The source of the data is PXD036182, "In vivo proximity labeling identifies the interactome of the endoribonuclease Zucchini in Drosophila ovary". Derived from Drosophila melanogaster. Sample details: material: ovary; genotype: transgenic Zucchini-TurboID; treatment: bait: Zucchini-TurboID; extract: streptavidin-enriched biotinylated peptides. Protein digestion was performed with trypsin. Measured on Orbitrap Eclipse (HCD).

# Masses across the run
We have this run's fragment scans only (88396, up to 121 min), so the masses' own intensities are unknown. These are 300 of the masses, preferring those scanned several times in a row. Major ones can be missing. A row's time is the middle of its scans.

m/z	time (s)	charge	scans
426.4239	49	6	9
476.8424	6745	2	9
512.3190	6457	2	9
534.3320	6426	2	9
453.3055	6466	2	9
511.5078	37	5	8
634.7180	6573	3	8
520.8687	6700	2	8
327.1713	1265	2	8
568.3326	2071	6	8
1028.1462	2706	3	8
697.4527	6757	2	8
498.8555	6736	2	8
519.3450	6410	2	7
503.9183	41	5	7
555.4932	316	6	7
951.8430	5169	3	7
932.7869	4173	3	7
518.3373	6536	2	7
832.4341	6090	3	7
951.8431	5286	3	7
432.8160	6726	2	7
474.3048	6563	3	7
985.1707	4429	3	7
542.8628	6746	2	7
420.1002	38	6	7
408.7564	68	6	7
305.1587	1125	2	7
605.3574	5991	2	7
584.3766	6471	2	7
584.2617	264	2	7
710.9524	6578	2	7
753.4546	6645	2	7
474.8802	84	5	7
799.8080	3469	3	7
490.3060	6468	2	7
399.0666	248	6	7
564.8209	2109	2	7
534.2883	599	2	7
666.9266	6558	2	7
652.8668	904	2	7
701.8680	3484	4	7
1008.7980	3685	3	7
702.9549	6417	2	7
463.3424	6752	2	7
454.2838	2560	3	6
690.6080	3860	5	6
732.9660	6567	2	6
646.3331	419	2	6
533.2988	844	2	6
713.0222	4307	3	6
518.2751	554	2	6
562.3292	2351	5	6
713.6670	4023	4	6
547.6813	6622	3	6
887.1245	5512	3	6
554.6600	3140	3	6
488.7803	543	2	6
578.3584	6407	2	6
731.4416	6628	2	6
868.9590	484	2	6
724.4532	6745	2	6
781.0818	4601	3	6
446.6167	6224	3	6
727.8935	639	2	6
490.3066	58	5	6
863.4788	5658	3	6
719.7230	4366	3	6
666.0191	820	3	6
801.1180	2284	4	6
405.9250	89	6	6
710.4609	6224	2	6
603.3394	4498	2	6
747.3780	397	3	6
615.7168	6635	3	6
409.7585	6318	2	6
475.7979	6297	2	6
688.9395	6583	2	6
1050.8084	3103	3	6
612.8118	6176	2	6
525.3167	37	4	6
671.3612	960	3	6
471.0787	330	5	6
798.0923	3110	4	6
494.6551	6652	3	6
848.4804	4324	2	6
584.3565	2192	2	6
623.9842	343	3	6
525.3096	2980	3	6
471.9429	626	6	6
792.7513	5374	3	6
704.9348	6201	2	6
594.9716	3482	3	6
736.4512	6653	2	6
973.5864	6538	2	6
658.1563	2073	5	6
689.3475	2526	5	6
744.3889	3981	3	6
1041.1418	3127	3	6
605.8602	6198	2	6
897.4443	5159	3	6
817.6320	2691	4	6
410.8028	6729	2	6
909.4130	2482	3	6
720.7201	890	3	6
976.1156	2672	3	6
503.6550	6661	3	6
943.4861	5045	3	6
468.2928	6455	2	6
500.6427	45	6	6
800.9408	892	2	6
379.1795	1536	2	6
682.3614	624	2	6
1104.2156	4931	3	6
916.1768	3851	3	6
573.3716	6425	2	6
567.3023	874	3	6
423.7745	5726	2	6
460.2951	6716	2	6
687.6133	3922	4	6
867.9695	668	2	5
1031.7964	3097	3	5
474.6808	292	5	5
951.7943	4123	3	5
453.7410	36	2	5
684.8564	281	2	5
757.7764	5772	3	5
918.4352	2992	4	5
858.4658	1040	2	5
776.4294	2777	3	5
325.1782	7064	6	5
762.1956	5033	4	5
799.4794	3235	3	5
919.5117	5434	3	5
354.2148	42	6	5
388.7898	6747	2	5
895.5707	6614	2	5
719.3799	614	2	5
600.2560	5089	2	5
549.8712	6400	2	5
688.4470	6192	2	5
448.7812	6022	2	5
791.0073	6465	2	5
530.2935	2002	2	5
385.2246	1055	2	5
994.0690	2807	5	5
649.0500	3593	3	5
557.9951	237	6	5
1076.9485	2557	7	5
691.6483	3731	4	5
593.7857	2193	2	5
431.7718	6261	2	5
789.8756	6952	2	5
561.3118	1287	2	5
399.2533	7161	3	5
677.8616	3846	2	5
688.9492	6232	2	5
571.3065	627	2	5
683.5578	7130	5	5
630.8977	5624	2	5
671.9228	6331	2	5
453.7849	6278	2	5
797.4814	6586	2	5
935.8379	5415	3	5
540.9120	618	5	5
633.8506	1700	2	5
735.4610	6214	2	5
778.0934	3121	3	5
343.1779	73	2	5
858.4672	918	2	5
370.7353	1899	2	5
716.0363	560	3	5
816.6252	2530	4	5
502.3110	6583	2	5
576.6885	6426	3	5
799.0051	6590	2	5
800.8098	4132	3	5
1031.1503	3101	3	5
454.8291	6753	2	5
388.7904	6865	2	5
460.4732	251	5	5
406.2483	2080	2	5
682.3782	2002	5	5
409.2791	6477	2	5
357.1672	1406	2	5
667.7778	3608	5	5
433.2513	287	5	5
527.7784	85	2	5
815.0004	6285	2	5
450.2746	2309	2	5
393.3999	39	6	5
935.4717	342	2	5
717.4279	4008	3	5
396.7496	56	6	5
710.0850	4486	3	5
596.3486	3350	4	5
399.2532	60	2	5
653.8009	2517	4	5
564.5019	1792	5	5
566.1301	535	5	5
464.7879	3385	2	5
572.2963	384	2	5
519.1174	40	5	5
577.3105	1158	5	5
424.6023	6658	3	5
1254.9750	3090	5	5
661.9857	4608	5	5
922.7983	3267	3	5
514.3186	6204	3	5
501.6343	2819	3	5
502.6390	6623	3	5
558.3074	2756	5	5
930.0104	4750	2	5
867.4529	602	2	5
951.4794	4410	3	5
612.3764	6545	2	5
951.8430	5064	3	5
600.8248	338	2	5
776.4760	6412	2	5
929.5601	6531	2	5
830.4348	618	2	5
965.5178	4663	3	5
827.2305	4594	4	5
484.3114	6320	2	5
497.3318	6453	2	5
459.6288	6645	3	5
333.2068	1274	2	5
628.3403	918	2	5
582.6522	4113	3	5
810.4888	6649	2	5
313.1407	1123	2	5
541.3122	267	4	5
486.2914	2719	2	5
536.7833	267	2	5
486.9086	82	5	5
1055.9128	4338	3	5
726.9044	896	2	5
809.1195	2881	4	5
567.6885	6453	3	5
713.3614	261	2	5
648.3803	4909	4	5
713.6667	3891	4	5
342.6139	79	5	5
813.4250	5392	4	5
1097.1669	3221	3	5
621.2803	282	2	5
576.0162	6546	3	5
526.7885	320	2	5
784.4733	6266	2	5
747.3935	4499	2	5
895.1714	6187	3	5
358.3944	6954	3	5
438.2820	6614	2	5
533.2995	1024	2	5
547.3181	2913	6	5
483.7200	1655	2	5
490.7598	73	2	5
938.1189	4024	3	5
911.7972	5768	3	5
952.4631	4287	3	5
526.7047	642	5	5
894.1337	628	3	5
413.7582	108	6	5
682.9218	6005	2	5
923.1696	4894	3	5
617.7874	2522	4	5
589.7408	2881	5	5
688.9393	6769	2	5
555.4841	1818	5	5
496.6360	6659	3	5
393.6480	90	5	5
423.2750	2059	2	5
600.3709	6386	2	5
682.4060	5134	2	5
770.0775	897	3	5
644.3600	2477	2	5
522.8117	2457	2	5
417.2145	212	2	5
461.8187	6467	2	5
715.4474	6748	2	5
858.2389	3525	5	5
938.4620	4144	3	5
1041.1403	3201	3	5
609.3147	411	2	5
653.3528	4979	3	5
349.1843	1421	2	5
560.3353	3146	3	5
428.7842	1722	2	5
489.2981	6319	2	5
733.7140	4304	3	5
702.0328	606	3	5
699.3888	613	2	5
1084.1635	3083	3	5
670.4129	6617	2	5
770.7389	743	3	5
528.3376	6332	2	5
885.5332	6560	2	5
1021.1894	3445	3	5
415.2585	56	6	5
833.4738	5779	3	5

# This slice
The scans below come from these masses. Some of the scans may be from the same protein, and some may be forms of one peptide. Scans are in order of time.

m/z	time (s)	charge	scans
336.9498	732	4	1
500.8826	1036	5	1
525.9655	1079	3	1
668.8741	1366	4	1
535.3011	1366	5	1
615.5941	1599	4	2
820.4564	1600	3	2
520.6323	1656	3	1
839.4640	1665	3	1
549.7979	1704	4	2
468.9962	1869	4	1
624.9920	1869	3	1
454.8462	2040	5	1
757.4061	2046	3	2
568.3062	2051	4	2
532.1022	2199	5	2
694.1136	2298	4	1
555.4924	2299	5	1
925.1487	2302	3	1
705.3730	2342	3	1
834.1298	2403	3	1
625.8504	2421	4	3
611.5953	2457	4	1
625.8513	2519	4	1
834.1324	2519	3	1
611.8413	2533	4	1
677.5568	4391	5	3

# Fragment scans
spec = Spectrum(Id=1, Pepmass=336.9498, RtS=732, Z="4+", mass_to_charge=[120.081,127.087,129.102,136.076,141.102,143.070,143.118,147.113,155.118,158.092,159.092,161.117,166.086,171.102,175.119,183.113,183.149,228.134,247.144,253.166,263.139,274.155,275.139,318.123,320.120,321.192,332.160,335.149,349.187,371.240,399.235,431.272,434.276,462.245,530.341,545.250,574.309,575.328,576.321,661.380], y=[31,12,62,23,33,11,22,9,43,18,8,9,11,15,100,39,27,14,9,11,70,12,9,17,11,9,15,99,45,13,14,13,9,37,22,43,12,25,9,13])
Proposed peptide: IRELTAMVQKR
Chance of being right: 99%
From: Small ribosomal subunit protein uS3 (RpS3, Q06559)
Annotated peaks:
175.119  y(1) +R
431.272  y(3) +QK
530.341  y(4) +V
661.380  y(5) +M
399.235  b(3) +IRE
158.092  y(1)-NH3
253.166  b(2)-NH3
127.087  b(2)-NH3 2+
371.240  a(3)

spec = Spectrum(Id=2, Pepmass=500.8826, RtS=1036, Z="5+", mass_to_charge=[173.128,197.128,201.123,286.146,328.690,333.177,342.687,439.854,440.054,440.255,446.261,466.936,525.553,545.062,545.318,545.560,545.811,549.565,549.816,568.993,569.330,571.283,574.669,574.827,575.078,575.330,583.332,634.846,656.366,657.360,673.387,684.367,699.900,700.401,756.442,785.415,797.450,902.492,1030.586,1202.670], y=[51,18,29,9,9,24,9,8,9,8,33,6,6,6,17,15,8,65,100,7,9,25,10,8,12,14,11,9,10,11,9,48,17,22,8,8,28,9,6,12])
Proposed peptide: no peptide assigned

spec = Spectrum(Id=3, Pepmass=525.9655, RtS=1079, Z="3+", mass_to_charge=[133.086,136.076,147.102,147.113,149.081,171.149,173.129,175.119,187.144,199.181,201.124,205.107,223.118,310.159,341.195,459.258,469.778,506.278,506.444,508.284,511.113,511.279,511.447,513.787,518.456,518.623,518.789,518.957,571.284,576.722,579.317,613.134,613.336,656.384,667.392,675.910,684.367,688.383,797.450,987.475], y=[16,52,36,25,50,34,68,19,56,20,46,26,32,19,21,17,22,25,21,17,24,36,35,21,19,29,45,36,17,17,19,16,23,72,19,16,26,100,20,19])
Proposed peptide: VTPSRTEIIIM[Oxidation]ATK
Chance of being right: 60%
From: Small ribosomal subunit protein uS3 (RpS3, Q06559), if the peptide is right
Annotated peaks:
147.113  y(1) +K
579.317  y(5)
688.383  y(12) 2+
201.124  b(2) +VT
459.258  y(8)-NH3 2+
656.384  y(12)-CH4SO 2+
173.129  a(2)
341.195  internal-PSR
571.284  internal-PSRTE
684.367  internal-PSRTEI

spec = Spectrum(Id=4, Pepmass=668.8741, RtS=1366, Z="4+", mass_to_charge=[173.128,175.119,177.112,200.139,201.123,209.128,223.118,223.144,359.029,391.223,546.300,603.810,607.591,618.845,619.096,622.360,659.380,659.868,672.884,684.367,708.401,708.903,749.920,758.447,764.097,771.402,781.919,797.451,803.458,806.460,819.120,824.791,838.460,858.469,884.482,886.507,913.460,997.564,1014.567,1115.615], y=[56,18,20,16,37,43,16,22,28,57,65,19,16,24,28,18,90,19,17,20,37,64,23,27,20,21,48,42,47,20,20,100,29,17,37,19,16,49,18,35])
Proposed peptide: VTPSRTEIIIM[Oxidation]ATKTQQVLGEKGR
Chance of being right: 99%
From: Small ribosomal subunit protein uS3 (RpS3, Q06559)
Annotated peaks:
175.119  y(1) +R
546.300  y(5)
659.380  y(6) +L
758.447  y(7) +V
886.507  y(8) +Q
1014.567  y(9) +Q
1115.615  y(10) +T
622.360  y(11) 2+ +K
672.884  y(12) 2+ +T
708.401  y(13) 2+ +A
781.919  y(14) 2+ +M[Oxidation]
838.460  y(15) 2+ +I
824.791  y(22) 3+
618.845  y(22) 4+
858.469  y(23) 3+ +T
201.123  b(2) +VT
771.402  b(7)
884.482  b(8) +I
997.564  b(9) +I
749.920  y(14)-CH4SO 2+
806.460  y(15)-CH4SO 2+
173.128  a(2)
684.367  internal-PSRTEI
619.096  y(22) 4+ iso1
708.903  y(13) 2+ iso1

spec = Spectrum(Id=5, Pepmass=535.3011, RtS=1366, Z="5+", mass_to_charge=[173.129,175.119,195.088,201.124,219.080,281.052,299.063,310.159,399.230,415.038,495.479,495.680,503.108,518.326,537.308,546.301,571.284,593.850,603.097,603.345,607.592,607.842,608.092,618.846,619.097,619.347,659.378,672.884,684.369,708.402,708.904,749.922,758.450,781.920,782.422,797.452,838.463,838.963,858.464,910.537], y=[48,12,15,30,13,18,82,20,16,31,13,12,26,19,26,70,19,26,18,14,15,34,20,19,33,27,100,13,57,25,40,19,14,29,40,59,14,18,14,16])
Same neutral mass as scan 4, at another charge and at about the same time. Recurring here: that scan's y(1), y(5), y(6), y(7), y(12) 2+, y(13) 2+, y(14) 2+ and y(15) 2+.
Proposed peptide: VTPSRTEIIIM[Oxidation]ATKTQQVLGEKGR
Chance of being right: 90%
From: Small ribosomal subunit protein uS3 (RpS3, Q06559)
Annotated peaks:
175.119  y(1) +R
546.301  y(5)
659.378  y(6) +L
758.450  y(7) +V
672.884  y(12) 2+
708.402  y(13) 2+ +A
781.920  y(14) 2+ +M[Oxidation]
838.463  y(15) 2+ +I
201.124  b(2) +VT
749.922  y(14)-CH4SO 2+
173.129  a(2)
571.284  internal-PSRTE
684.369  internal-PSRTEI
708.904  y(13) 2+ iso1
782.422  y(14) 2+ iso1
838.963  y(15) 2+ iso1

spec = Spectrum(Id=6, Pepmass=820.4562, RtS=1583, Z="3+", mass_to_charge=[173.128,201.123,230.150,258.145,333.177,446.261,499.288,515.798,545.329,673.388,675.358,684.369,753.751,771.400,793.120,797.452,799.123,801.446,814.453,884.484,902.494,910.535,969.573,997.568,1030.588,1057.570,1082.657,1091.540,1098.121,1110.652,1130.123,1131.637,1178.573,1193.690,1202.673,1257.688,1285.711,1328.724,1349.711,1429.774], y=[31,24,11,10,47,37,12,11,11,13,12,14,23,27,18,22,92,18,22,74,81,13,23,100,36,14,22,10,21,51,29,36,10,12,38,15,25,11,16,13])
Compared with scan 4, the neutral mass is about 213.12 Da lighter. The peaks in common include that scan's b(2), b(7), b(8) and b(9). Shifted by that mass: scan 4's y(5) to 333.177 (y(3) here), y(6) to 446.261 (y(4) here), y(7) to 545.329 (y(5) here), y(8) to 673.388 (y(6) here), y(9) to 801.446 (y(7) here).
Proposed peptide: VTPSRTEIIIM[Oxidation]ATKTQQVLGEK
Chance of being right: 99%
From: Small ribosomal subunit protein uS3 (RpS3, Q06559)
Annotated peaks:
333.177  y(3) +GEK
446.261  y(4) +L
545.329  y(5) +V
673.388  y(6) +Q
801.446  y(7) +Q
902.494  y(8) +T
1030.588  y(9) +K
515.798  y(9) 2+
1131.637  y(10) +T
1202.673  y(11) +A
1349.711  y(12) +M[Oxidation]
675.358  y(12) 2+
1130.123  y(20) 2+
753.751  y(20) 3+
201.123  b(2) +VT
771.400  b(7)
884.484  b(8) +I
997.568  b(9) +I
499.288  b(9) 2+
1110.652  b(10) +I
1257.688  b(11) +M[Oxidation]
1328.724  b(12) +A
1429.774  b(13) +T
258.145  y(2)-H2O
1285.711  y(12)-CH4SO
1098.121  y(20)-CH4SO 2+
1193.690  b(11)-CH4SO
173.128  a(2)
969.573  a(9)
1082.657  a(10)
799.123  precursor-CH4SO 3+
814.453  precursor-H2O 3+
230.150  internal-TK
684.369  internal-PSRTEI

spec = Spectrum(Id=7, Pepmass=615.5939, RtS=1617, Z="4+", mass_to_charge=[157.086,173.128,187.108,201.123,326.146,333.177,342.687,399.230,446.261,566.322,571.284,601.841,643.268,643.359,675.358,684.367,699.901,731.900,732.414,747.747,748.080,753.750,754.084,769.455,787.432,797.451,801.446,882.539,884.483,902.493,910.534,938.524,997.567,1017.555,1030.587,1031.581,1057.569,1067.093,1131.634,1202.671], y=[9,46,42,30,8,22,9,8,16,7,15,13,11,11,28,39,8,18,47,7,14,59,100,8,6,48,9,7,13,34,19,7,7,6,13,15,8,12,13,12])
The same neutral mass as scan 6, at another charge. Recurring here: scan 6's y(4), y(7), y(8), y(9), y(10), y(11), y(12) 2+ and y(20) 3+.
Proposed peptide: VTPSRTEIIIM[Oxidation]ATKTQQVLGEK
Chance of being right: 99%
From: Small ribosomal subunit protein uS3 (RpS3, Q06559)
Annotated peaks:
333.177  y(3) +GEK
446.261  y(4) +L
801.446  y(7) +QQV
902.493  y(8) +T
1030.587  y(9) +K
1131.634  y(10) +T
566.322  y(10) 2+
1202.671  y(11) +A
601.841  y(11) 2+
675.358  y(12) 2+ +M[Oxidation]
731.900  y(13) 2+ +I
753.750  y(20) 3+
787.432  y(21) 3+ +T
201.123  b(2) +VT
884.483  b(8)
997.567  b(9) +I
643.359  y(12)-CH4SO 2+
699.901  y(13)-CH4SO 2+
173.128  a(2)
571.284  internal-PSRTE
684.367  internal-PSRTEI
754.084  y(20) 3+ iso1

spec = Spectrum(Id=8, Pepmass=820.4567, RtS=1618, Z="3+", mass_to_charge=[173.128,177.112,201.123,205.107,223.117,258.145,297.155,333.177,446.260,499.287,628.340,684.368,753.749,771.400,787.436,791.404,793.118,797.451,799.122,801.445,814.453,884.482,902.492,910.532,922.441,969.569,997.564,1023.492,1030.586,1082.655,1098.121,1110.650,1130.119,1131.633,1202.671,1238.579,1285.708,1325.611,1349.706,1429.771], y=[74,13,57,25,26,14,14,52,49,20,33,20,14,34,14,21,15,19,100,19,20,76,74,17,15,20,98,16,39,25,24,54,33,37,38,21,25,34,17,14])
The same precursor as scan 6. The peaks in common include scan 6's y(7), y(8), y(9), y(10), y(11), y(12), y(20) 2+ and y(20) 3+.
Proposed peptide: VTPSRTEIIIM[Oxidation]ATKTQQVLGEK
Chance of being right: 99%
From: Small ribosomal subunit protein uS3 (RpS3, Q06559)
Annotated peaks:
333.177  y(3) +GEK
446.260  y(4) +L
801.445  y(7) +QQV
902.492  y(8) +T
1030.586  y(9) +K
1131.633  y(10) +T
1202.671  y(11) +A
1349.706  y(12) +M[Oxidation]
1130.119  y(20) 2+
753.749  y(20) 3+
787.436  y(21) 3+ +T
201.123  b(2) +VT
771.400  b(7)
884.482  b(8) +I
997.564  b(9) +I
499.287  b(9) 2+
1110.650  b(10) +I
1429.771  b(13) +M[Oxidation]AT
258.145  y(2)-H2O
1285.708  y(12)-CH4SO
1098.121  y(20)-CH4SO 2+
173.128  a(2)
969.569  a(9)
1082.655  a(10)
799.122  precursor-CH4SO 3+
814.453  precursor-H2O 3+
684.368  internal-PSRTEI

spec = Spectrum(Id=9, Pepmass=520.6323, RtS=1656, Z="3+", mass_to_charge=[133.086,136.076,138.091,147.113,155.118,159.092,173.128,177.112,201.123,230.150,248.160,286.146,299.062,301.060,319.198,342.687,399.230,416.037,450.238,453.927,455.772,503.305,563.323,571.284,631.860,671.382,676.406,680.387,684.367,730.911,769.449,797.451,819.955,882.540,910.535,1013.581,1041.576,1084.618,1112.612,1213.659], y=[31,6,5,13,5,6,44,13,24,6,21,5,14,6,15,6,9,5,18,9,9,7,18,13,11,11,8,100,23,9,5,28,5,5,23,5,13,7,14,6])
Relative to scan 6, this peptide measures about 899.47 Da lighter. Recurring here: that scan's b(2). Moved by the same mass, divided by the ion's charge: that scan's y(12) to 450.238 (y(4) here), y(20) 2+ to 680.387 (y(12) 2+ here), y(20) 3+ to 453.927 (y(12) 3+ here).
Proposed peptide: VTPSRTEIIIMATK
Chance of being right: 99%
From: Small ribosomal subunit protein uS3 (RpS3, Q06559)
Annotated peaks:
147.113  y(1) +K
248.160  y(2) +T
319.198  y(3) +A
450.238  y(4) +M
563.323  y(5) +I
676.406  y(6) +I
631.860  y(11) 2+
680.387  y(12) 2+ +P
453.927  y(12) 3+
730.911  y(13) 2+ +T
201.123  b(2) +VT
230.150  y(2)-H2O
671.382  y(12)-H2O 2+
173.128  a(2)
571.284  internal-PSRTE
684.367  internal-PSRTEI

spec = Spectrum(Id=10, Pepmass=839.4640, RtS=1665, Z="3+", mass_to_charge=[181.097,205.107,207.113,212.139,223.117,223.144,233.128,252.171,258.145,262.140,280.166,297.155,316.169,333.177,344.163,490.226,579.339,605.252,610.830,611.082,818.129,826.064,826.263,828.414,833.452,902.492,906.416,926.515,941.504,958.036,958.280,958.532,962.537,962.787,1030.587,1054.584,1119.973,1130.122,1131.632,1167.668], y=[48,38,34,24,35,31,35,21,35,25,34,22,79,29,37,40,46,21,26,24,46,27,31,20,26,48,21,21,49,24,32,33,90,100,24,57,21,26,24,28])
Proposed peptide: [Carbamidomethyl]-VTPSRTEIIIM[Oxidation]ATKTQQVLGEK
Chance of being right: 35%
From: Small ribosomal subunit protein uS3 (RpS3, Q06559), if the peptide is right
Annotated peaks:
333.177  y(3) +GEK
902.492  y(8)
1030.587  y(9) +K
1131.632  y(10) +T
1130.122  y(20) 2+
258.145  b(2) +[Carbamidomethyl]-VT
828.414  b(7)
941.504  b(8) +I
1054.584  b(9) +I
1167.668  b(10) +I
818.129  precursor-CH4SO 3+
833.452  precursor-H2O 3+

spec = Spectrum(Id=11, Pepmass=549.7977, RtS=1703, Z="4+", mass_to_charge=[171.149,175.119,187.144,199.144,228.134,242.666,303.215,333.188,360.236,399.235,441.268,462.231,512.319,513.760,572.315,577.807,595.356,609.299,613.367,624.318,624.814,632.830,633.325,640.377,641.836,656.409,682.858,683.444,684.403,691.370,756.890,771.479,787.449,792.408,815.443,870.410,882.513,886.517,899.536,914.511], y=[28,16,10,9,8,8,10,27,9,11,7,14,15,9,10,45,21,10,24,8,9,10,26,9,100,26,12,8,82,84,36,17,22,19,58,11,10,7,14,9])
Proposed peptide: IRELTAMVQKRFNFETGR
Chance of being right: 99%
From: Small ribosomal subunit protein uS3 (RpS3, Q06559)
Annotated peaks:
175.119  y(1) +R
333.188  y(3) +TG
462.231  y(4) +E
609.299  y(5) +F
870.410  y(7) +FN
513.760  y(8) 2+ +R
577.807  y(9) 2+ +K
641.836  y(10) 2+ +Q
691.370  y(11) 2+ +V
756.890  y(12) 2+ +M
792.408  y(13) 2+ +A
399.235  b(3) +IRE
512.319  b(4) +L
613.367  b(5) +T
684.403  b(6) +A
815.443  b(7) +M
914.511  b(8) +V
632.830  y(10)-H2O 2+
633.325  y(10)-NH3 2+
682.858  y(11)-NH3 2+
595.356  b(5)-H2O
656.409  a(6)
787.449  a(7)
886.517  a(8)
228.134  internal-VQ

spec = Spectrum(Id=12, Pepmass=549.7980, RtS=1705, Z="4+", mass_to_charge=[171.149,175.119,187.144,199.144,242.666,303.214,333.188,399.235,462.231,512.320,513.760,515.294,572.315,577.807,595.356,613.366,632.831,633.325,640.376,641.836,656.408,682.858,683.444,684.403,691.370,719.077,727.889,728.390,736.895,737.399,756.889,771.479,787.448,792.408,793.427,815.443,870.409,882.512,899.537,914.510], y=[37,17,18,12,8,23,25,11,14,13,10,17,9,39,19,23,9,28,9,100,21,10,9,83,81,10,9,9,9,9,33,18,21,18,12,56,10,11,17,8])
Same precursor as scan 11 and at about the same time. Recurring here: that scan's y(4), y(7), y(8) 2+, y(9) 2+, y(10) 2+, y(11) 2+, y(12) 2+ and y(13) 2+.
Proposed peptide: IRELTAMVQKRFNFETGR
Chance of being right: 99%
From: Small ribosomal subunit protein uS3 (RpS3, Q06559)
Annotated peaks:
175.119  y(1) +R
333.188  y(3) +TG
462.231  y(4) +E
870.409  y(7) +FNF
513.760  y(8) 2+ +R
577.807  y(9) 2+ +K
641.836  y(10) 2+ +Q
691.370  y(11) 2+ +V
756.889  y(12) 2+ +M
792.408  y(13) 2+ +A
399.235  b(3) +IRE
512.320  b(4) +L
613.366  b(5) +T
684.403  b(6) +A
815.443  b(7) +M
914.510  b(8) +V
632.831  y(10)-H2O 2+
633.325  y(10)-NH3 2+
682.858  y(11)-NH3 2+
595.356  b(5)-H2O
656.408  a(6)
787.448  a(7)

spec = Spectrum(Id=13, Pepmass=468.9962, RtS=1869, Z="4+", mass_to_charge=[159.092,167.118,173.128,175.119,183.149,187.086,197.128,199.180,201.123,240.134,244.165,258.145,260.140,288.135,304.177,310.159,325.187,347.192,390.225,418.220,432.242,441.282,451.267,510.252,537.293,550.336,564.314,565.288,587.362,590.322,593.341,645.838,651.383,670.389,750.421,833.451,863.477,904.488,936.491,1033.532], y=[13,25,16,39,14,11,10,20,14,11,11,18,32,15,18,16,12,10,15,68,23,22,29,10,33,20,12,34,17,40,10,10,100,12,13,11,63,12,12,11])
Proposed peptide: RFNFETGRIELYAEK
Chance of being right: 90%
From: Small ribosomal subunit protein uS3 (RpS3, Q06559)
Annotated peaks:
347.192  y(3) +AEK
510.252  y(4) +Y
590.322  y(10) 2+
304.177  b(2) +RF
418.220  b(3) +N
565.288  b(4) +F
258.145  y(2)-H2O
645.838  y(11)-H2O 2+
390.225  a(3)
537.293  a(4)

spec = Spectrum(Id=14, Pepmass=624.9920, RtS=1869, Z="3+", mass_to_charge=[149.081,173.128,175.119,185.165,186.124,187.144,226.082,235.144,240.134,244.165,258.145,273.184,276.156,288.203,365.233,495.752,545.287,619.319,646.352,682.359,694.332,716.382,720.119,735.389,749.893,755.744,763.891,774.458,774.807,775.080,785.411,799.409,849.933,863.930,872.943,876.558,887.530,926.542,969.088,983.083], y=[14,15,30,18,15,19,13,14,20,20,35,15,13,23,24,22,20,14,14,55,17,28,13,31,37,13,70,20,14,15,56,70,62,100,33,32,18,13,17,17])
Proposed peptide: RFNFETGRIELYAEK
Chance of being right: 90%
From: Small ribosomal subunit protein uS3 (RpS3, Q06559)
Annotated peaks:
276.156  y(2) +EK
694.332  b(5)
682.359  b(11) 2+
763.891  b(12) 2+ +Y
799.409  b(13) 2+ +A
863.930  b(14) 2+ +E
258.145  y(2)-H2O
849.933  y(14)-H2O 2+
495.752  b(8)-H2O 2+
619.319  precursor-NH3 3+

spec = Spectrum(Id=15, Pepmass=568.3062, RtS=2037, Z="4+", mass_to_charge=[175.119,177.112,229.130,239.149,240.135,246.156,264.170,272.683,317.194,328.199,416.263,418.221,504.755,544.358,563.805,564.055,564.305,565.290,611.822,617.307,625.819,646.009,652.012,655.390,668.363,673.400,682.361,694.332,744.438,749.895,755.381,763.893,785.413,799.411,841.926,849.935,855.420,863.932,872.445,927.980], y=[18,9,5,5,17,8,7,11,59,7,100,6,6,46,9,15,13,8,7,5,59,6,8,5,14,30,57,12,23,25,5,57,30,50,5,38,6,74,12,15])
Compared with scan 13, this peptide measures about 397.24 Da heavier. Shared peaks include scan 13's b(3) and b(4). Shifted by that mass: that scan's y(3) to 744.438 (y(7) here).
Proposed peptide: RFNFETGRIELYAEKVAAR
Chance of being right: 99%
From: Small ribosomal subunit protein uS3 (RpS3, Q06559)
Annotated peaks:
175.119  y(1) +R
246.156  y(2) +A
317.194  y(3) +A
416.263  y(4) +V
544.358  y(5) +K
272.683  y(5) 2+
673.400  y(6) +E
744.438  y(7) +A
418.221  b(3) +RFN
565.290  b(4) +F
694.332  b(5) +E
504.755  b(8) 2+ +TGR
625.819  b(10) 2+ +IE
682.361  b(11) 2+ +L
763.893  b(12) 2+ +Y
799.411  b(13) 2+ +A
863.932  b(14) 2+ +E
927.980  b(15) 2+ +K
652.012  b(16) 3+ +V
229.130  y(2)-NH3
264.170  y(5)-NH3 2+
655.390  y(6)-H2O
328.199  y(6)-H2O 2+
617.307  b(10)-NH3 2+
755.381  b(12)-NH3 2+
855.420  b(14)-NH3 2+
563.805  precursor-H2O 4+
564.055  precursor-NH3 4+
564.305  precursor-NH3 4+ iso1

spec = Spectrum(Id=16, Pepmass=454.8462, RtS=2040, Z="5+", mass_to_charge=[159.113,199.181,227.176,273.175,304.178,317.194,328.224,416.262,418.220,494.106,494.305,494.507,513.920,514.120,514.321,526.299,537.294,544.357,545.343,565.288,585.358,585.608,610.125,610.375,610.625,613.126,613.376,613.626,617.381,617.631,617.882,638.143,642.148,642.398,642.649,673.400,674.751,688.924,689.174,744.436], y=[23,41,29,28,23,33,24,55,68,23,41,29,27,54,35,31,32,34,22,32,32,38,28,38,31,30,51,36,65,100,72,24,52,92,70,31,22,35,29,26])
The same neutral mass as scan 15, in a different charge state and at about the same time. Recurring here: that scan's b(3), b(4), y(3), y(4), y(5), y(6) and y(7).
Proposed peptide: RFNFETGRIELYAEKVAAR
Chance of being right: 99%
From: Small ribosomal subunit protein uS3 (RpS3, Q06559)
Annotated peaks:
317.194  y(3) +AAR
416.262  y(4) +V
544.357  y(5) +K
673.400  y(6) +E
744.436  y(7) +A
526.299  y(14) 3+
304.178  b(2) +RF
418.220  b(3) +N
565.288  b(4) +F
537.294  a(4)

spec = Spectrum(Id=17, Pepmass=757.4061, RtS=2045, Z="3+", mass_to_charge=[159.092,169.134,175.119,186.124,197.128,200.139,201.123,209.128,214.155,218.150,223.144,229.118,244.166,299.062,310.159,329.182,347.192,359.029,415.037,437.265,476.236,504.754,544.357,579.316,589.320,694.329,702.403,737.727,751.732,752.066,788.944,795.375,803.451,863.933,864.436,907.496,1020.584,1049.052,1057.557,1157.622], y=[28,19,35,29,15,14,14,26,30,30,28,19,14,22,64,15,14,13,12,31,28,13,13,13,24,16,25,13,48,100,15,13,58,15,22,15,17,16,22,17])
Same neutral mass as scan 15, at another charge and at about the same time. The peaks in common include that scan's b(5), b(8) 2+, b(14) 2+, y(1) and y(5).
Proposed peptide: RFNFETGRIELYAEKVAAR
Chance of being right: 90%
From: Small ribosomal subunit protein uS3 (RpS3, Q06559)
Annotated peaks:
175.119  y(1) +R
544.357  y(5)
907.496  y(8) +YAE
1020.584  y(9) +L
788.944  y(14) 2+
1057.557  y(18) 2+
694.329  b(5)
795.375  b(6) +T
504.754  b(8) 2+ +GR
863.933  b(14) 2+
1049.052  y(18)-NH3 2+
751.732  precursor-NH3 3+
329.182  internal-AEK
752.066  precursor-NH3 3+ iso1
864.436  b(14) 2+ iso1

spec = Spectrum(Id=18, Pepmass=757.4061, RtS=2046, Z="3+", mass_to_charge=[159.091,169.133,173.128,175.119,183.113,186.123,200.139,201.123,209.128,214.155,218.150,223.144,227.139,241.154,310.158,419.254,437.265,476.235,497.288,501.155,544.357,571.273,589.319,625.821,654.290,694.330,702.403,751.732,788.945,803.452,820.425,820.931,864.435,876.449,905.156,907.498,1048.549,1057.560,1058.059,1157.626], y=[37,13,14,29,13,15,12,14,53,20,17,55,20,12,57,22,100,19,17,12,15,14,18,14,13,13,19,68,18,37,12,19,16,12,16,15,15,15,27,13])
The same precursor as scan 17 and at about the same time. Shared peaks include that scan's b(5), y(1), y(5), y(8), y(14) 2+ and y(18) 2+.
Proposed peptide: RFNFETGRIELYAEKVAAR
Chance of being right: 90%
From: Small ribosomal subunit protein uS3 (RpS3, Q06559)
Annotated peaks:
175.119  y(1) +R
544.357  y(5)
907.498  y(8) +YAE
788.945  y(14) 2+
1057.560  y(18) 2+
694.330  b(5)
625.821  b(10) 2+
1048.549  b(18) 2+
751.732  precursor-NH3 3+
1058.059  y(18) 2+ iso1

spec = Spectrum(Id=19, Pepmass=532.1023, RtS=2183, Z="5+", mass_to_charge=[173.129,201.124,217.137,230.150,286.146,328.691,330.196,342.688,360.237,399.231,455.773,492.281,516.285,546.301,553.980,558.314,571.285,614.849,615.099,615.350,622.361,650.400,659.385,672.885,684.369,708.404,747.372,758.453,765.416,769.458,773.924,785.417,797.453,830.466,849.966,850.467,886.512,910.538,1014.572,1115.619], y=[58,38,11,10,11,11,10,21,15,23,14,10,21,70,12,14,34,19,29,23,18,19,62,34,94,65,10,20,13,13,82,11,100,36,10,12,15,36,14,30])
Compared with scan 4, the neutral mass is about 15.99 Da lighter. Recurring here: scan 4's y(6), y(7), y(8), y(9), y(10), y(11) 2+, y(12) 2+ and y(13) 2+. Moved by the same mass, divided by the ion's charge: scan 4's y(14) 2+ to 773.924, y(15) 2+ to 830.466.
Proposed peptide: VTPSRTEIIIMATKTQQVLGEKGR
Chance of being right: 99%
From: Small ribosomal subunit protein uS3 (RpS3, Q06559)
Annotated peaks:
360.237  y(3) +KGR
546.301  y(5) +GE
659.385  y(6) +L
330.196  y(6) 2+
758.453  y(7) +V
886.512  y(8) +Q
1014.572  y(9) +Q
1115.619  y(10) +T
558.314  y(10) 2+
622.361  y(11) 2+ +K
672.885  y(12) 2+ +T
708.404  y(13) 2+ +A
773.924  y(14) 2+ +M
516.285  y(14) 3+
830.466  y(15) 2+ +I
553.980  y(15) 3+
201.124  b(2) +VT
765.416  y(14)-NH3 2+
173.129  a(2)
230.150  internal-TK
571.285  internal-PSRTE
684.369  internal-PSRTEI

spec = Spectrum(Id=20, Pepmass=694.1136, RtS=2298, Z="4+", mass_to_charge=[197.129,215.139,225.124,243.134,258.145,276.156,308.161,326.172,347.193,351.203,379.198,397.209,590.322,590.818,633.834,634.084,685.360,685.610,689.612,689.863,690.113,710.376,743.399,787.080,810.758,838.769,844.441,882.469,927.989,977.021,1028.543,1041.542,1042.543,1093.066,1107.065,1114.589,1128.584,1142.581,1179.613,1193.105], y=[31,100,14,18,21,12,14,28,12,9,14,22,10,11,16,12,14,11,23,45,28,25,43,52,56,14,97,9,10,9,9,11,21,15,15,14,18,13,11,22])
Proposed peptide: ELTAMVQKRFNFETGRIELYAEK
Chance of being right: 90%
From: Small ribosomal subunit protein uS3 (RpS3, Q06559)
Annotated peaks:
276.156  y(2) +EK
347.193  y(3) +A
590.322  y(10) 2+
710.376  y(17) 3+
1114.589  y(18) 2+ +V
743.399  y(18) 3+
787.080  y(19) 3+ +M
810.758  y(20) 3+ +A
844.441  y(21) 3+ +T
243.134  b(2) +EL
258.145  y(2)-H2O
225.124  b(2)-H2O
326.172  b(3)-H2O
397.209  b(4)-H2O
215.139  a(2)
689.612  precursor-H2O 4+
689.863  precursor-NH3 4+
690.113  precursor-NH3 4+ iso1

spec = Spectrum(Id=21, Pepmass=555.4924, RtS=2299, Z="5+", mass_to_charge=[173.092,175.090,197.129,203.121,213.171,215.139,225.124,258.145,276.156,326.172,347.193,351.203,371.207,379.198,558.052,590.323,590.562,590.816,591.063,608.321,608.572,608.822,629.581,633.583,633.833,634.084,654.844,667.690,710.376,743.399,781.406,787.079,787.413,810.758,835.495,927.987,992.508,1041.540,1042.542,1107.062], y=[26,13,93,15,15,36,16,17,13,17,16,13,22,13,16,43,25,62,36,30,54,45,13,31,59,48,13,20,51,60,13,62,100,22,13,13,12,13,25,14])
The same neutral mass as scan 20, at another charge and at about the same time. The peaks in common include scan 20's y(2), y(3), y(10) 2+, y(17) 3+, y(18) 3+, y(19) 3+ and y(20) 3+.
Proposed peptide: ELTAMVQKRFNFETGRIELYAEK
Chance of being right: 90%
From: Small ribosomal subunit protein uS3 (RpS3, Q06559)
Annotated peaks:
276.156  y(2) +EK
347.193  y(3) +A
590.323  y(10) 2+
654.844  y(11) 2+ +E
667.690  y(16) 3+
710.376  y(17) 3+ +Q
743.399  y(18) 3+ +V
787.079  y(19) 3+ +M
810.758  y(20) 3+ +A
258.145  y(2)-H2O
927.987  y(15)-H2O 2+
225.124  b(2)-H2O
326.172  b(3)-H2O
215.139  a(2)
787.413  y(19) 3+ iso1

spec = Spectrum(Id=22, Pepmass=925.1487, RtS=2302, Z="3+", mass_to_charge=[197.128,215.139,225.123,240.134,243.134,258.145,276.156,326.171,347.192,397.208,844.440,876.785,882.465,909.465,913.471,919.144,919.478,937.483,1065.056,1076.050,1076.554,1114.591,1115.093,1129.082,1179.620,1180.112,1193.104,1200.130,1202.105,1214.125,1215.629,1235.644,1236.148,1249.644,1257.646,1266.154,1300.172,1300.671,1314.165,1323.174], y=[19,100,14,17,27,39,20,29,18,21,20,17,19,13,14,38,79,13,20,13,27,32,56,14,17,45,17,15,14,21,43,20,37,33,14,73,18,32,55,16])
The same neutral mass as scan 20, in a different charge state and at about the same time. The peaks in common include that scan's b(2), y(2), y(3), y(18) 2+ and y(21) 3+.
Proposed peptide: ELTAMVQKRFNFETGRIELYAEK
Chance of being right: 90%
From: Small ribosomal subunit protein uS3 (RpS3, Q06559)
Annotated peaks:
276.156  y(2) +EK
347.192  y(3) +A
1065.056  y(17) 2+
1114.591  y(18) 2+ +V
1180.112  y(19) 2+ +M
1215.629  y(20) 2+ +A
1266.154  y(21) 2+ +T
844.440  y(21) 3+
243.134  b(2) +EL
1076.050  b(18) 2+
1214.125  b(20) 2+ +LY
1249.644  b(21) 2+ +A
1314.165  b(22) 2+ +E
258.145  y(2)-H2O
1257.646  y(21)-NH3 2+
225.123  b(2)-H2O
326.171  b(3)-H2O
397.208  b(4)-H2O
1300.671  b(11)-H2O
215.139  a(2)
919.144  precursor-H2O 3+
919.478  precursor-NH3 3+
1076.554  b(18) 2+ iso1
1115.093  y(18) 2+ iso1

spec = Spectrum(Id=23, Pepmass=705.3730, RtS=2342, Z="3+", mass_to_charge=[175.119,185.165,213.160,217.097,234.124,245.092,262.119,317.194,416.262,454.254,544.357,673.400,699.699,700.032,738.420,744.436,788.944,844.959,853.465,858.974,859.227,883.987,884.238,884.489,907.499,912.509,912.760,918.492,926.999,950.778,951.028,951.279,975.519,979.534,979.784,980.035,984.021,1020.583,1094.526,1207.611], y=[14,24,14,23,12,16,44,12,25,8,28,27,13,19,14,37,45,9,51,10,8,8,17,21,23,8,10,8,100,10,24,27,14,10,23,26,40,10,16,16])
Compared with scan 16, this peptide measures about 156.10 Da lighter. The peaks in common include scan 16's y(3), y(4), y(5), y(6) and y(7). Moved by the same mass: that scan's b(3) to 262.119 (b(2) here).
Proposed peptide: FNFETGRIELYAEKVAAR
Chance of being right: 99%
From: Small ribosomal subunit protein uS3 (RpS3, Q06559)
Annotated peaks:
175.119  y(1) +R
317.194  y(3) +AA
416.262  y(4) +V
544.357  y(5) +K
673.400  y(6) +E
744.436  y(7) +A
907.499  y(8) +Y
454.254  y(8) 2+
1020.583  y(9) +L
738.420  y(13) 2+
788.944  y(14) 2+ +T
853.465  y(15) 2+ +E
926.999  y(16) 2+ +F
984.021  y(17) 2+ +N
262.119  b(2) +FN
1094.526  b(9)
1207.611  b(10) +L
844.959  y(15)-NH3 2+
918.492  y(16)-NH3 2+
245.092  b(2)-NH3
234.124  a(2)
699.699  precursor-NH3 3+
700.032  precursor-NH3 3+ iso1

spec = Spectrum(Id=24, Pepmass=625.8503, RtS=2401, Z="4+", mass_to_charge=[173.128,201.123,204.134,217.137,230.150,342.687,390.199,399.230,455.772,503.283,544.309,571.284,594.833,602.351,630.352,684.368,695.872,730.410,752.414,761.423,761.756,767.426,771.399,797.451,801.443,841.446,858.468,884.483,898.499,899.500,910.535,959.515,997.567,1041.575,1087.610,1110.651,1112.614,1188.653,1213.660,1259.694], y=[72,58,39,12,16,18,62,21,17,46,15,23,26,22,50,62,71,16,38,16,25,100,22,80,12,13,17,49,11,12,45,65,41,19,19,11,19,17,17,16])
Proposed peptide: VTPSRTEIIIMATKTQQVLGEK[Carbamidomethyl]
Chance of being right: 50%
Could also be: VTPSRTEIIIMATKTQQVLGE[Carbamidomethyl]K (prob. 25%)
Same sequence; the site is what is uncertain.
From: Small ribosomal subunit protein uS3 (RpS3, Q06559), if the peptide is right
Annotated peaks (best match):
204.134  y(1) +K[Carbamidomethyl]
390.199  y(3) +GE
503.283  y(4) +L
602.351  y(5) +V
730.410  y(6) +Q
858.468  y(7) +Q
959.515  y(8) +T
1087.610  y(9) +K
544.309  y(9) 2+
1188.653  y(10) +T
594.833  y(10) 2+
1259.694  y(11) +A
630.352  y(11) 2+
695.872  y(12) 2+ +M
752.414  y(13) 2+ +I
767.426  y(20) 3+
201.123  b(2) +VT
771.399  b(7)
884.483  b(8) +I
997.567  b(9) +I
1110.651  b(10) +I
841.446  y(7)-NH3
173.128  a(2)
230.150  internal-TK
571.284  internal-PSRTE
684.368  internal-PSRTEI

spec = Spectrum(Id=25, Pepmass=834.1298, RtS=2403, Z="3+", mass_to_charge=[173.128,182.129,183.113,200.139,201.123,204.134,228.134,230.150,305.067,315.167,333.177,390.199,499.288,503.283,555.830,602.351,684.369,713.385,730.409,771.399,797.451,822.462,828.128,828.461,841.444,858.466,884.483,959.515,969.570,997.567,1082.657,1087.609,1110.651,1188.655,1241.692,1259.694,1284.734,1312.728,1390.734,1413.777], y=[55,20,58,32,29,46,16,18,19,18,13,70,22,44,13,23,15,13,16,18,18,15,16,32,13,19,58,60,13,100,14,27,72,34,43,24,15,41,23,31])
Relative to scan 8, this peptide measures about 41.02 Da heavier. Recurring here: that scan's b(2), b(7), b(8), b(9), b(9) 2+ and b(10). Moved by the same mass: that scan's y(12) to 1390.734.
Proposed peptide: VTPSRTEIIIMATKTQQVLGEK[Carbamidomethyl]
Chance of being right: 70%
From: Small ribosomal subunit protein uS3 (RpS3, Q06559), if the peptide is right
Annotated peaks:
204.134  y(1) +K[Carbamidomethyl]
333.177  y(2) +E
390.199  y(3) +G
503.283  y(4) +L
602.351  y(5) +V
730.409  y(6) +Q
858.466  y(7) +Q
959.515  y(8) +T
1087.609  y(9) +K
1188.655  y(10) +T
1259.694  y(11) +A
1390.734  y(12) +M
201.123  b(2) +VT
771.399  b(7)
884.483  b(8) +I
997.567  b(9) +I
499.288  b(9) 2+
1110.651  b(10) +I
555.830  b(10) 2+
1241.692  b(11) +M
1312.728  b(12) +A
1413.777  b(13) +T
315.167  y(2)-H2O
713.385  y(6)-NH3
841.444  y(7)-NH3
183.113  b(2)-H2O
173.128  a(2)
969.570  a(9)
1082.657  a(10)
1284.734  a(12)
828.128  precursor-H2O 3+
828.461  precursor-NH3 3+
200.139  internal-QV-CO
228.134  internal-QV
230.150  internal-TK
684.369  internal-PSRTEI

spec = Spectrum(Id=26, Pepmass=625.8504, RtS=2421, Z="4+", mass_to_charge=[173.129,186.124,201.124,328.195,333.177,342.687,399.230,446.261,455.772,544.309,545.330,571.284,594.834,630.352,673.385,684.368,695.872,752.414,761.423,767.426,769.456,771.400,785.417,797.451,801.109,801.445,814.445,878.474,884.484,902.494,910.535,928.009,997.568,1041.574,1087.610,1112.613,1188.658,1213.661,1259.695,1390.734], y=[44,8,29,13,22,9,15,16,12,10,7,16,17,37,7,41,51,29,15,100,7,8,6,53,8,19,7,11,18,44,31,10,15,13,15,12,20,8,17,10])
Against scan 8, the neutral mass is about 41.02 Da heavier. Recurring here: that scan's b(2), b(7), b(8), b(9), y(3), y(4), y(7) and y(8). Shifted by that mass, divided by the ion's charge: that scan's y(12) to 1390.734, y(20) 3+ to 767.426, y(21) 3+ to 801.109.
Proposed peptide: VTPSRTEIIIMATK[Carbamidomethyl]TQQVLGEK
Chance of being right: 90%
From: Small ribosomal subunit protein uS3 (RpS3, Q06559)
Annotated peaks:
333.177  y(3) +GEK
446.261  y(4) +L
545.330  y(5) +V
673.385  y(6) +Q
801.445  y(7) +Q
902.494  y(8) +T
1087.610  y(9) +K[Carbamidomethyl]
544.309  y(9) 2+
1188.658  y(10) +T
594.834  y(10) 2+
1259.695  y(11) +A
630.352  y(11) 2+
1390.734  y(12) +M
695.872  y(12) 2+
752.414  y(13) 2+ +I
767.426  y(20) 3+
801.109  y(21) 3+ +T
201.124  b(2) +VT
771.400  b(7)
884.484  b(8) +I
997.568  b(9) +I
328.195  y(6)-H2O 2+
173.129  a(2)
571.284  internal-PSRTE
684.368  internal-PSRTEI

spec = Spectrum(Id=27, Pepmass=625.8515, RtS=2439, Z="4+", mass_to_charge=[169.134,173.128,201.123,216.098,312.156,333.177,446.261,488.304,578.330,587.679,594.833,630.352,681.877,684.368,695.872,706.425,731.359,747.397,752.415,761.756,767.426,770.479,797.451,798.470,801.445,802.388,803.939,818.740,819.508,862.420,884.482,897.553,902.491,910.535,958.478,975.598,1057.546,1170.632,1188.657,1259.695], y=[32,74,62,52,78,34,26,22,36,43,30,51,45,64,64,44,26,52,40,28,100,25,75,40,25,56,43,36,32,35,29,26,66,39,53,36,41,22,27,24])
Proposed peptide: VTPSRTEIIIMATK[Carbamidomethyl]TQQVLGEK
Chance of being right: 40%
From: Small ribosomal subunit protein uS3 (RpS3, Q06559), if the peptide is right
Annotated peaks:
333.177  y(3) +GEK
446.261  y(4) +L
801.445  y(7) +QQV
902.491  y(8) +T
1188.657  y(10) +TK[Carbamidomethyl]
594.833  y(10) 2+
1259.695  y(11) +A
630.352  y(11) 2+
695.872  y(12) 2+ +M
752.415  y(13) 2+ +I
767.426  y(20) 3+
201.123  b(2) +VT
884.482  b(8)
173.128  a(2)
684.368  internal-PSRTEI

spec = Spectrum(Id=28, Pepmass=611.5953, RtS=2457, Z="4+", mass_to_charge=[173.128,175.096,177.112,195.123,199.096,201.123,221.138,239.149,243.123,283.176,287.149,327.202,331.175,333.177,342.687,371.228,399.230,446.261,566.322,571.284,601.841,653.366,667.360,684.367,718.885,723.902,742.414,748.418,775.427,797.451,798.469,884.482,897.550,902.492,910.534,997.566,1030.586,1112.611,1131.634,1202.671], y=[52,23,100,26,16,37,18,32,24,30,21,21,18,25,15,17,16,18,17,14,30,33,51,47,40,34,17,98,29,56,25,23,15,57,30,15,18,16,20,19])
Against scan 26, the neutral mass is about 57.02 Da lighter. The peaks in common include that scan's b(2), b(8), b(9), y(3), y(4) and y(8). Moved by the same mass, divided by the ion's charge: that scan's y(9) to 1030.586, y(10) to 1131.634, y(10) 2+ to 566.322, y(11) to 1202.671, y(11) 2+ to 601.841.
Proposed peptide: VTPSRTEIIIMATKTQQVLGEK
Chance of being right: 90%
From: Small ribosomal subunit protein uS3 (RpS3, Q06559)
Annotated peaks:
333.177  y(3) +GEK
446.261  y(4) +L
902.492  y(8)
1030.586  y(9) +K
1131.634  y(10) +T
566.322  y(10) 2+
1202.671  y(11) +A
601.841  y(11) 2+
667.360  y(12) 2+ +M
723.902  y(13) 2+ +I
748.418  y(20) 3+
201.123  b(2) +VT
884.482  b(8)
997.566  b(9) +I
173.128  a(2)
571.284  internal-PSRTE
684.367  internal-PSRTEI

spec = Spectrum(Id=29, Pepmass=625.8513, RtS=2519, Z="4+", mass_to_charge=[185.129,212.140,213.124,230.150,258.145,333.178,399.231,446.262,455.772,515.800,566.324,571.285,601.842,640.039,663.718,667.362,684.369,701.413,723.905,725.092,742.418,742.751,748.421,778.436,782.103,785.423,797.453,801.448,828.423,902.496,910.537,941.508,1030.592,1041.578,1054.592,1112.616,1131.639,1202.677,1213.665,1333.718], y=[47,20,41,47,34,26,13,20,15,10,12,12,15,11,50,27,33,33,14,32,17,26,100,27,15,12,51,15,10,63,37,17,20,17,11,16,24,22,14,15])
Proposed peptide: [Carbamidomethyl]-VTPSRTEIIIMATKTQQVLGEK
Chance of being right: 40%
Could also be: VTPSRTE[Carbamidomethyl]IIIMATKTQQVLGEK (prob. 5%)
Same sequence; the site is what is uncertain.
From: Small ribosomal subunit protein uS3 (RpS3, Q06559), if the peptide is right
Annotated peaks (best match):
333.178  y(3) +GEK
446.262  y(4) +L
801.448  y(7) +QQV
902.496  y(8) +T
1030.592  y(9) +K
515.800  y(9) 2+
1131.639  y(10) +T
566.324  y(10) 2+
1202.677  y(11) +A
601.842  y(11) 2+
1333.718  y(12) +M
667.362  y(12) 2+
723.905  y(13) 2+ +I
748.421  y(20) 3+
782.103  y(21) 3+ +T
258.145  b(2) +[Carbamidomethyl]-VT
828.423  b(7)
941.508  b(8) +I
1054.592  b(9) +I
742.418  b(20) 3+
230.150  a(2)
571.285  internal-PSRTE
684.369  internal-PSRTEI
742.751  b(20) 3+ iso1

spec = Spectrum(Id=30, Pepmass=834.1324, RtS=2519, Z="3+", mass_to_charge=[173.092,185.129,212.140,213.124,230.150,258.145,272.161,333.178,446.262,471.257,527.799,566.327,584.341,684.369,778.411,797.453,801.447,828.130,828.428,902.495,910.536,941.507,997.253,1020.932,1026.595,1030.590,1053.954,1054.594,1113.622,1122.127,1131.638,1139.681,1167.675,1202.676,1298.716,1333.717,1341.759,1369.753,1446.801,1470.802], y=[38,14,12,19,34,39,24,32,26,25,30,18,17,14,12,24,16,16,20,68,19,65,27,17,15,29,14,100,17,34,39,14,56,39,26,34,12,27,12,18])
The same neutral mass as scan 26, at another charge, but 2 min later. A modification may sit on another residue here, which would move the fragments between the two sites. Recurring here: scan 26's y(3), y(4), y(7) and y(8).
Proposed peptide: [Carbamidomethyl]-VTPSRTEIIIMATKTQQVLGEK
Chance of being right: 50%
From: Small ribosomal subunit protein uS3 (RpS3, Q06559), if the peptide is right
Annotated peaks:
333.178  y(3) +GEK
446.262  y(4) +L
801.447  y(7) +QQV
902.495  y(8) +T
1030.590  y(9) +K
1131.638  y(10) +T
566.327  y(10) 2+
1202.676  y(11) +A
1333.717  y(12) +M
1446.801  y(13) +I
1122.127  y(20) 2+
258.145  b(2) +[Carbamidomethyl]-VT
828.428  b(7)
941.507  b(8) +I
471.257  b(8) 2+
1054.594  b(9) +I
527.799  b(9) 2+
1167.675  b(10) +I
584.341  b(10) 2+
1298.716  b(11) +M
1369.753  b(12) +A
1470.802  b(13) +T
1113.622  y(10)-H2O
230.150  a(2)
1026.595  a(9)
1139.681  a(10)
1341.759  a(12)
828.130  precursor-H2O 3+
173.092  internal-AT
684.369  internal-PSRTEI

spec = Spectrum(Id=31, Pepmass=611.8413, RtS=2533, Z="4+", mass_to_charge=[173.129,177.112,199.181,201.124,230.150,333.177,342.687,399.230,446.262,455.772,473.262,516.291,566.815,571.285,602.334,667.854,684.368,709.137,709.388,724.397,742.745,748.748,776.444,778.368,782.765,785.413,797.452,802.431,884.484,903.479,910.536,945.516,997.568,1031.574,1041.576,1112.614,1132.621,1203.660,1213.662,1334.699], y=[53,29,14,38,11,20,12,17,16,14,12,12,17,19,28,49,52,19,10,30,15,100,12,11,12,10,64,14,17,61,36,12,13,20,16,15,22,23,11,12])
Against scan 28, the neutral mass is about 0.98 Da heavier. Recurring here: scan 28's b(2), b(8), b(9), y(3) and y(4). Shifted by that mass, divided by the ion's charge: that scan's y(8) to 903.479, y(9) to 1031.574, y(10) to 1132.621, y(10) 2+ to 566.815, y(11) to 1203.660.
Proposed peptide: VTPSRTEIIIMATKTQQ[Deamidated]VLGEK
Chance of being right: 65%
Could also be: VTPSRTEIIIMATKTQ[Deamidated]QVLGEK (prob. 35%)
Same sequence; the site is what is uncertain.
From: Small ribosomal subunit protein uS3 (RpS3, Q06559)
Annotated peaks (best match):
333.177  y(3) +GEK
446.262  y(4) +L
802.431  y(7) +QQ[Deamidated]V
903.479  y(8) +T
1031.574  y(9) +K
516.291  y(9) 2+
1132.621  y(10) +T
566.815  y(10) 2+
1203.660  y(11) +A
602.334  y(11) 2+
1334.699  y(12) +M
667.854  y(12) 2+
724.397  y(13) 2+ +I
748.748  y(20) 3+
201.124  b(2) +VT
884.484  b(8)
997.568  b(9) +I
173.129  a(2)
230.150  internal-TK
571.285  internal-PSRTE
684.368  internal-PSRTEI

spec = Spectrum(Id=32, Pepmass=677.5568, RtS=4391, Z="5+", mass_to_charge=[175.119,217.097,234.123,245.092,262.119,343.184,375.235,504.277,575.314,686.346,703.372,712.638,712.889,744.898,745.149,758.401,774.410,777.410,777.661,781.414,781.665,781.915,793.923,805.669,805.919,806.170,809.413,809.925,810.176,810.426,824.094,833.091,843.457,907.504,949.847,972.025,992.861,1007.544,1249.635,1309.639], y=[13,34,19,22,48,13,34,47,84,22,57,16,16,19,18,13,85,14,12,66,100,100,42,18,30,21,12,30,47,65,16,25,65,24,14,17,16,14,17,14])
Proposed peptide: FNFETGRIELYAEKVAARGLC[Carbamidomethyl]AIAQAESLR
Chance of being right: 99%
From: Small ribosomal subunit protein uS3 (RpS3, Q06559)
Annotated peaks:
175.119  y(1) +R
375.235  y(3) +SL
504.277  y(4) +E
575.314  y(5) +A
703.372  y(6) +Q
774.410  y(7) +A
758.401  y(14) 2+
793.923  y(15) 2+ +A
843.457  y(16) 2+ +V
907.504  y(17) 2+ +K
972.025  y(18) 2+ +E
1007.544  y(19) 2+ +A
262.119  b(2) +FN
809.413  b(21) 3+
833.091  b(22) 3+ +A
686.346  y(6)-NH3
343.184  y(6)-H2O 2+
245.092  b(2)-NH3
234.123  a(2)

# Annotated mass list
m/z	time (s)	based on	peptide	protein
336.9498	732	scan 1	IRELTAMVQKR	RpS3
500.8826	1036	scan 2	unknown	-
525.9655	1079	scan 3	VTPSRTEIIIM[Oxidation]ATK (uncertain)	RpS3, if the peptide is right
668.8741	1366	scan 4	VTPSRTEIIIM[Oxidation]ATKTQQVLGEKGR	RpS3
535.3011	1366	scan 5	VTPSRTEIIIM[Oxidation]ATKTQQVLGEKGR	RpS3
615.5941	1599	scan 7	VTPSRTEIIIM[Oxidation]ATKTQQVLGEK	RpS3
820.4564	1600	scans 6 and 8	VTPSRTEIIIM[Oxidation]ATKTQQVLGEK	RpS3
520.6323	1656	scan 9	VTPSRTEIIIMATK	RpS3
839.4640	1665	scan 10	[Carbamidomethyl]-VTPSRTEIIIM[Oxidation]ATKTQQVLGEK (only a guess)	RpS3, if the peptide is right
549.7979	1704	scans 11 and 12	IRELTAMVQKRFNFETGR	RpS3
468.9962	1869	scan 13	RFNFETGRIELYAEK	RpS3
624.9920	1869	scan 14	RFNFETGRIELYAEK	RpS3
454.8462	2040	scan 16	RFNFETGRIELYAEKVAAR	RpS3
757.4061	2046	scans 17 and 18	RFNFETGRIELYAEKVAAR	RpS3
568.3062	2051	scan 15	RFNFETGRIELYAEKVAAR	RpS3
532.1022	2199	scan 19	VTPSRTEIIIMATKTQQVLGEKGR	RpS3
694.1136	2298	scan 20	ELTAMVQKRFNFETGRIELYAEK	RpS3
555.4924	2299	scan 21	ELTAMVQKRFNFETGRIELYAEK	RpS3
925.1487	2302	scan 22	ELTAMVQKRFNFETGRIELYAEK	RpS3
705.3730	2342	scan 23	FNFETGRIELYAEKVAAR	RpS3
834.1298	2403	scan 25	VTPSRTEIIIMATKTQQVLGEK[Carbamidomethyl] (uncertain)	RpS3, if the peptide is right
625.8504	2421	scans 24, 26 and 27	VTPSRTEIIIMATK[Carbamidomethyl]TQQVLGEK	RpS3
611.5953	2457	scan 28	VTPSRTEIIIMATKTQQVLGEK	RpS3
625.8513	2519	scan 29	[Carbamidomethyl]-VTPSRTEIIIMATKTQQVLGEK (only a guess)	RpS3, if the peptide is right
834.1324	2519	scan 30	[Carbamidomethyl]-VTPSRTEIIIMATKTQQVLGEK (uncertain)	RpS3, if the peptide is right
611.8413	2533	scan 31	VTPSRTEIIIMATKTQQ[Deamidated]VLGEK (site uncertain)	RpS3
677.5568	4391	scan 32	FNFETGRIELYAEKVAARGLC[Carbamidomethyl]AIAQAESLR	RpS3

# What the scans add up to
- Scans 1, 4, 5, 6, 7, 8, 9, 11, 12, 13, 14, 15, 16, 17, 18, 19, 20, 21, 22, 23, 26, 28, 31 and 32: 10 peptides of Small ribosomal subunit protein uS3 (RpS3, Q06559). These scans cover residues 43-66 and 68-108 of its 246 residues. Scans 3, 10, 24, 25, 27, 29 and 30 may belong here too.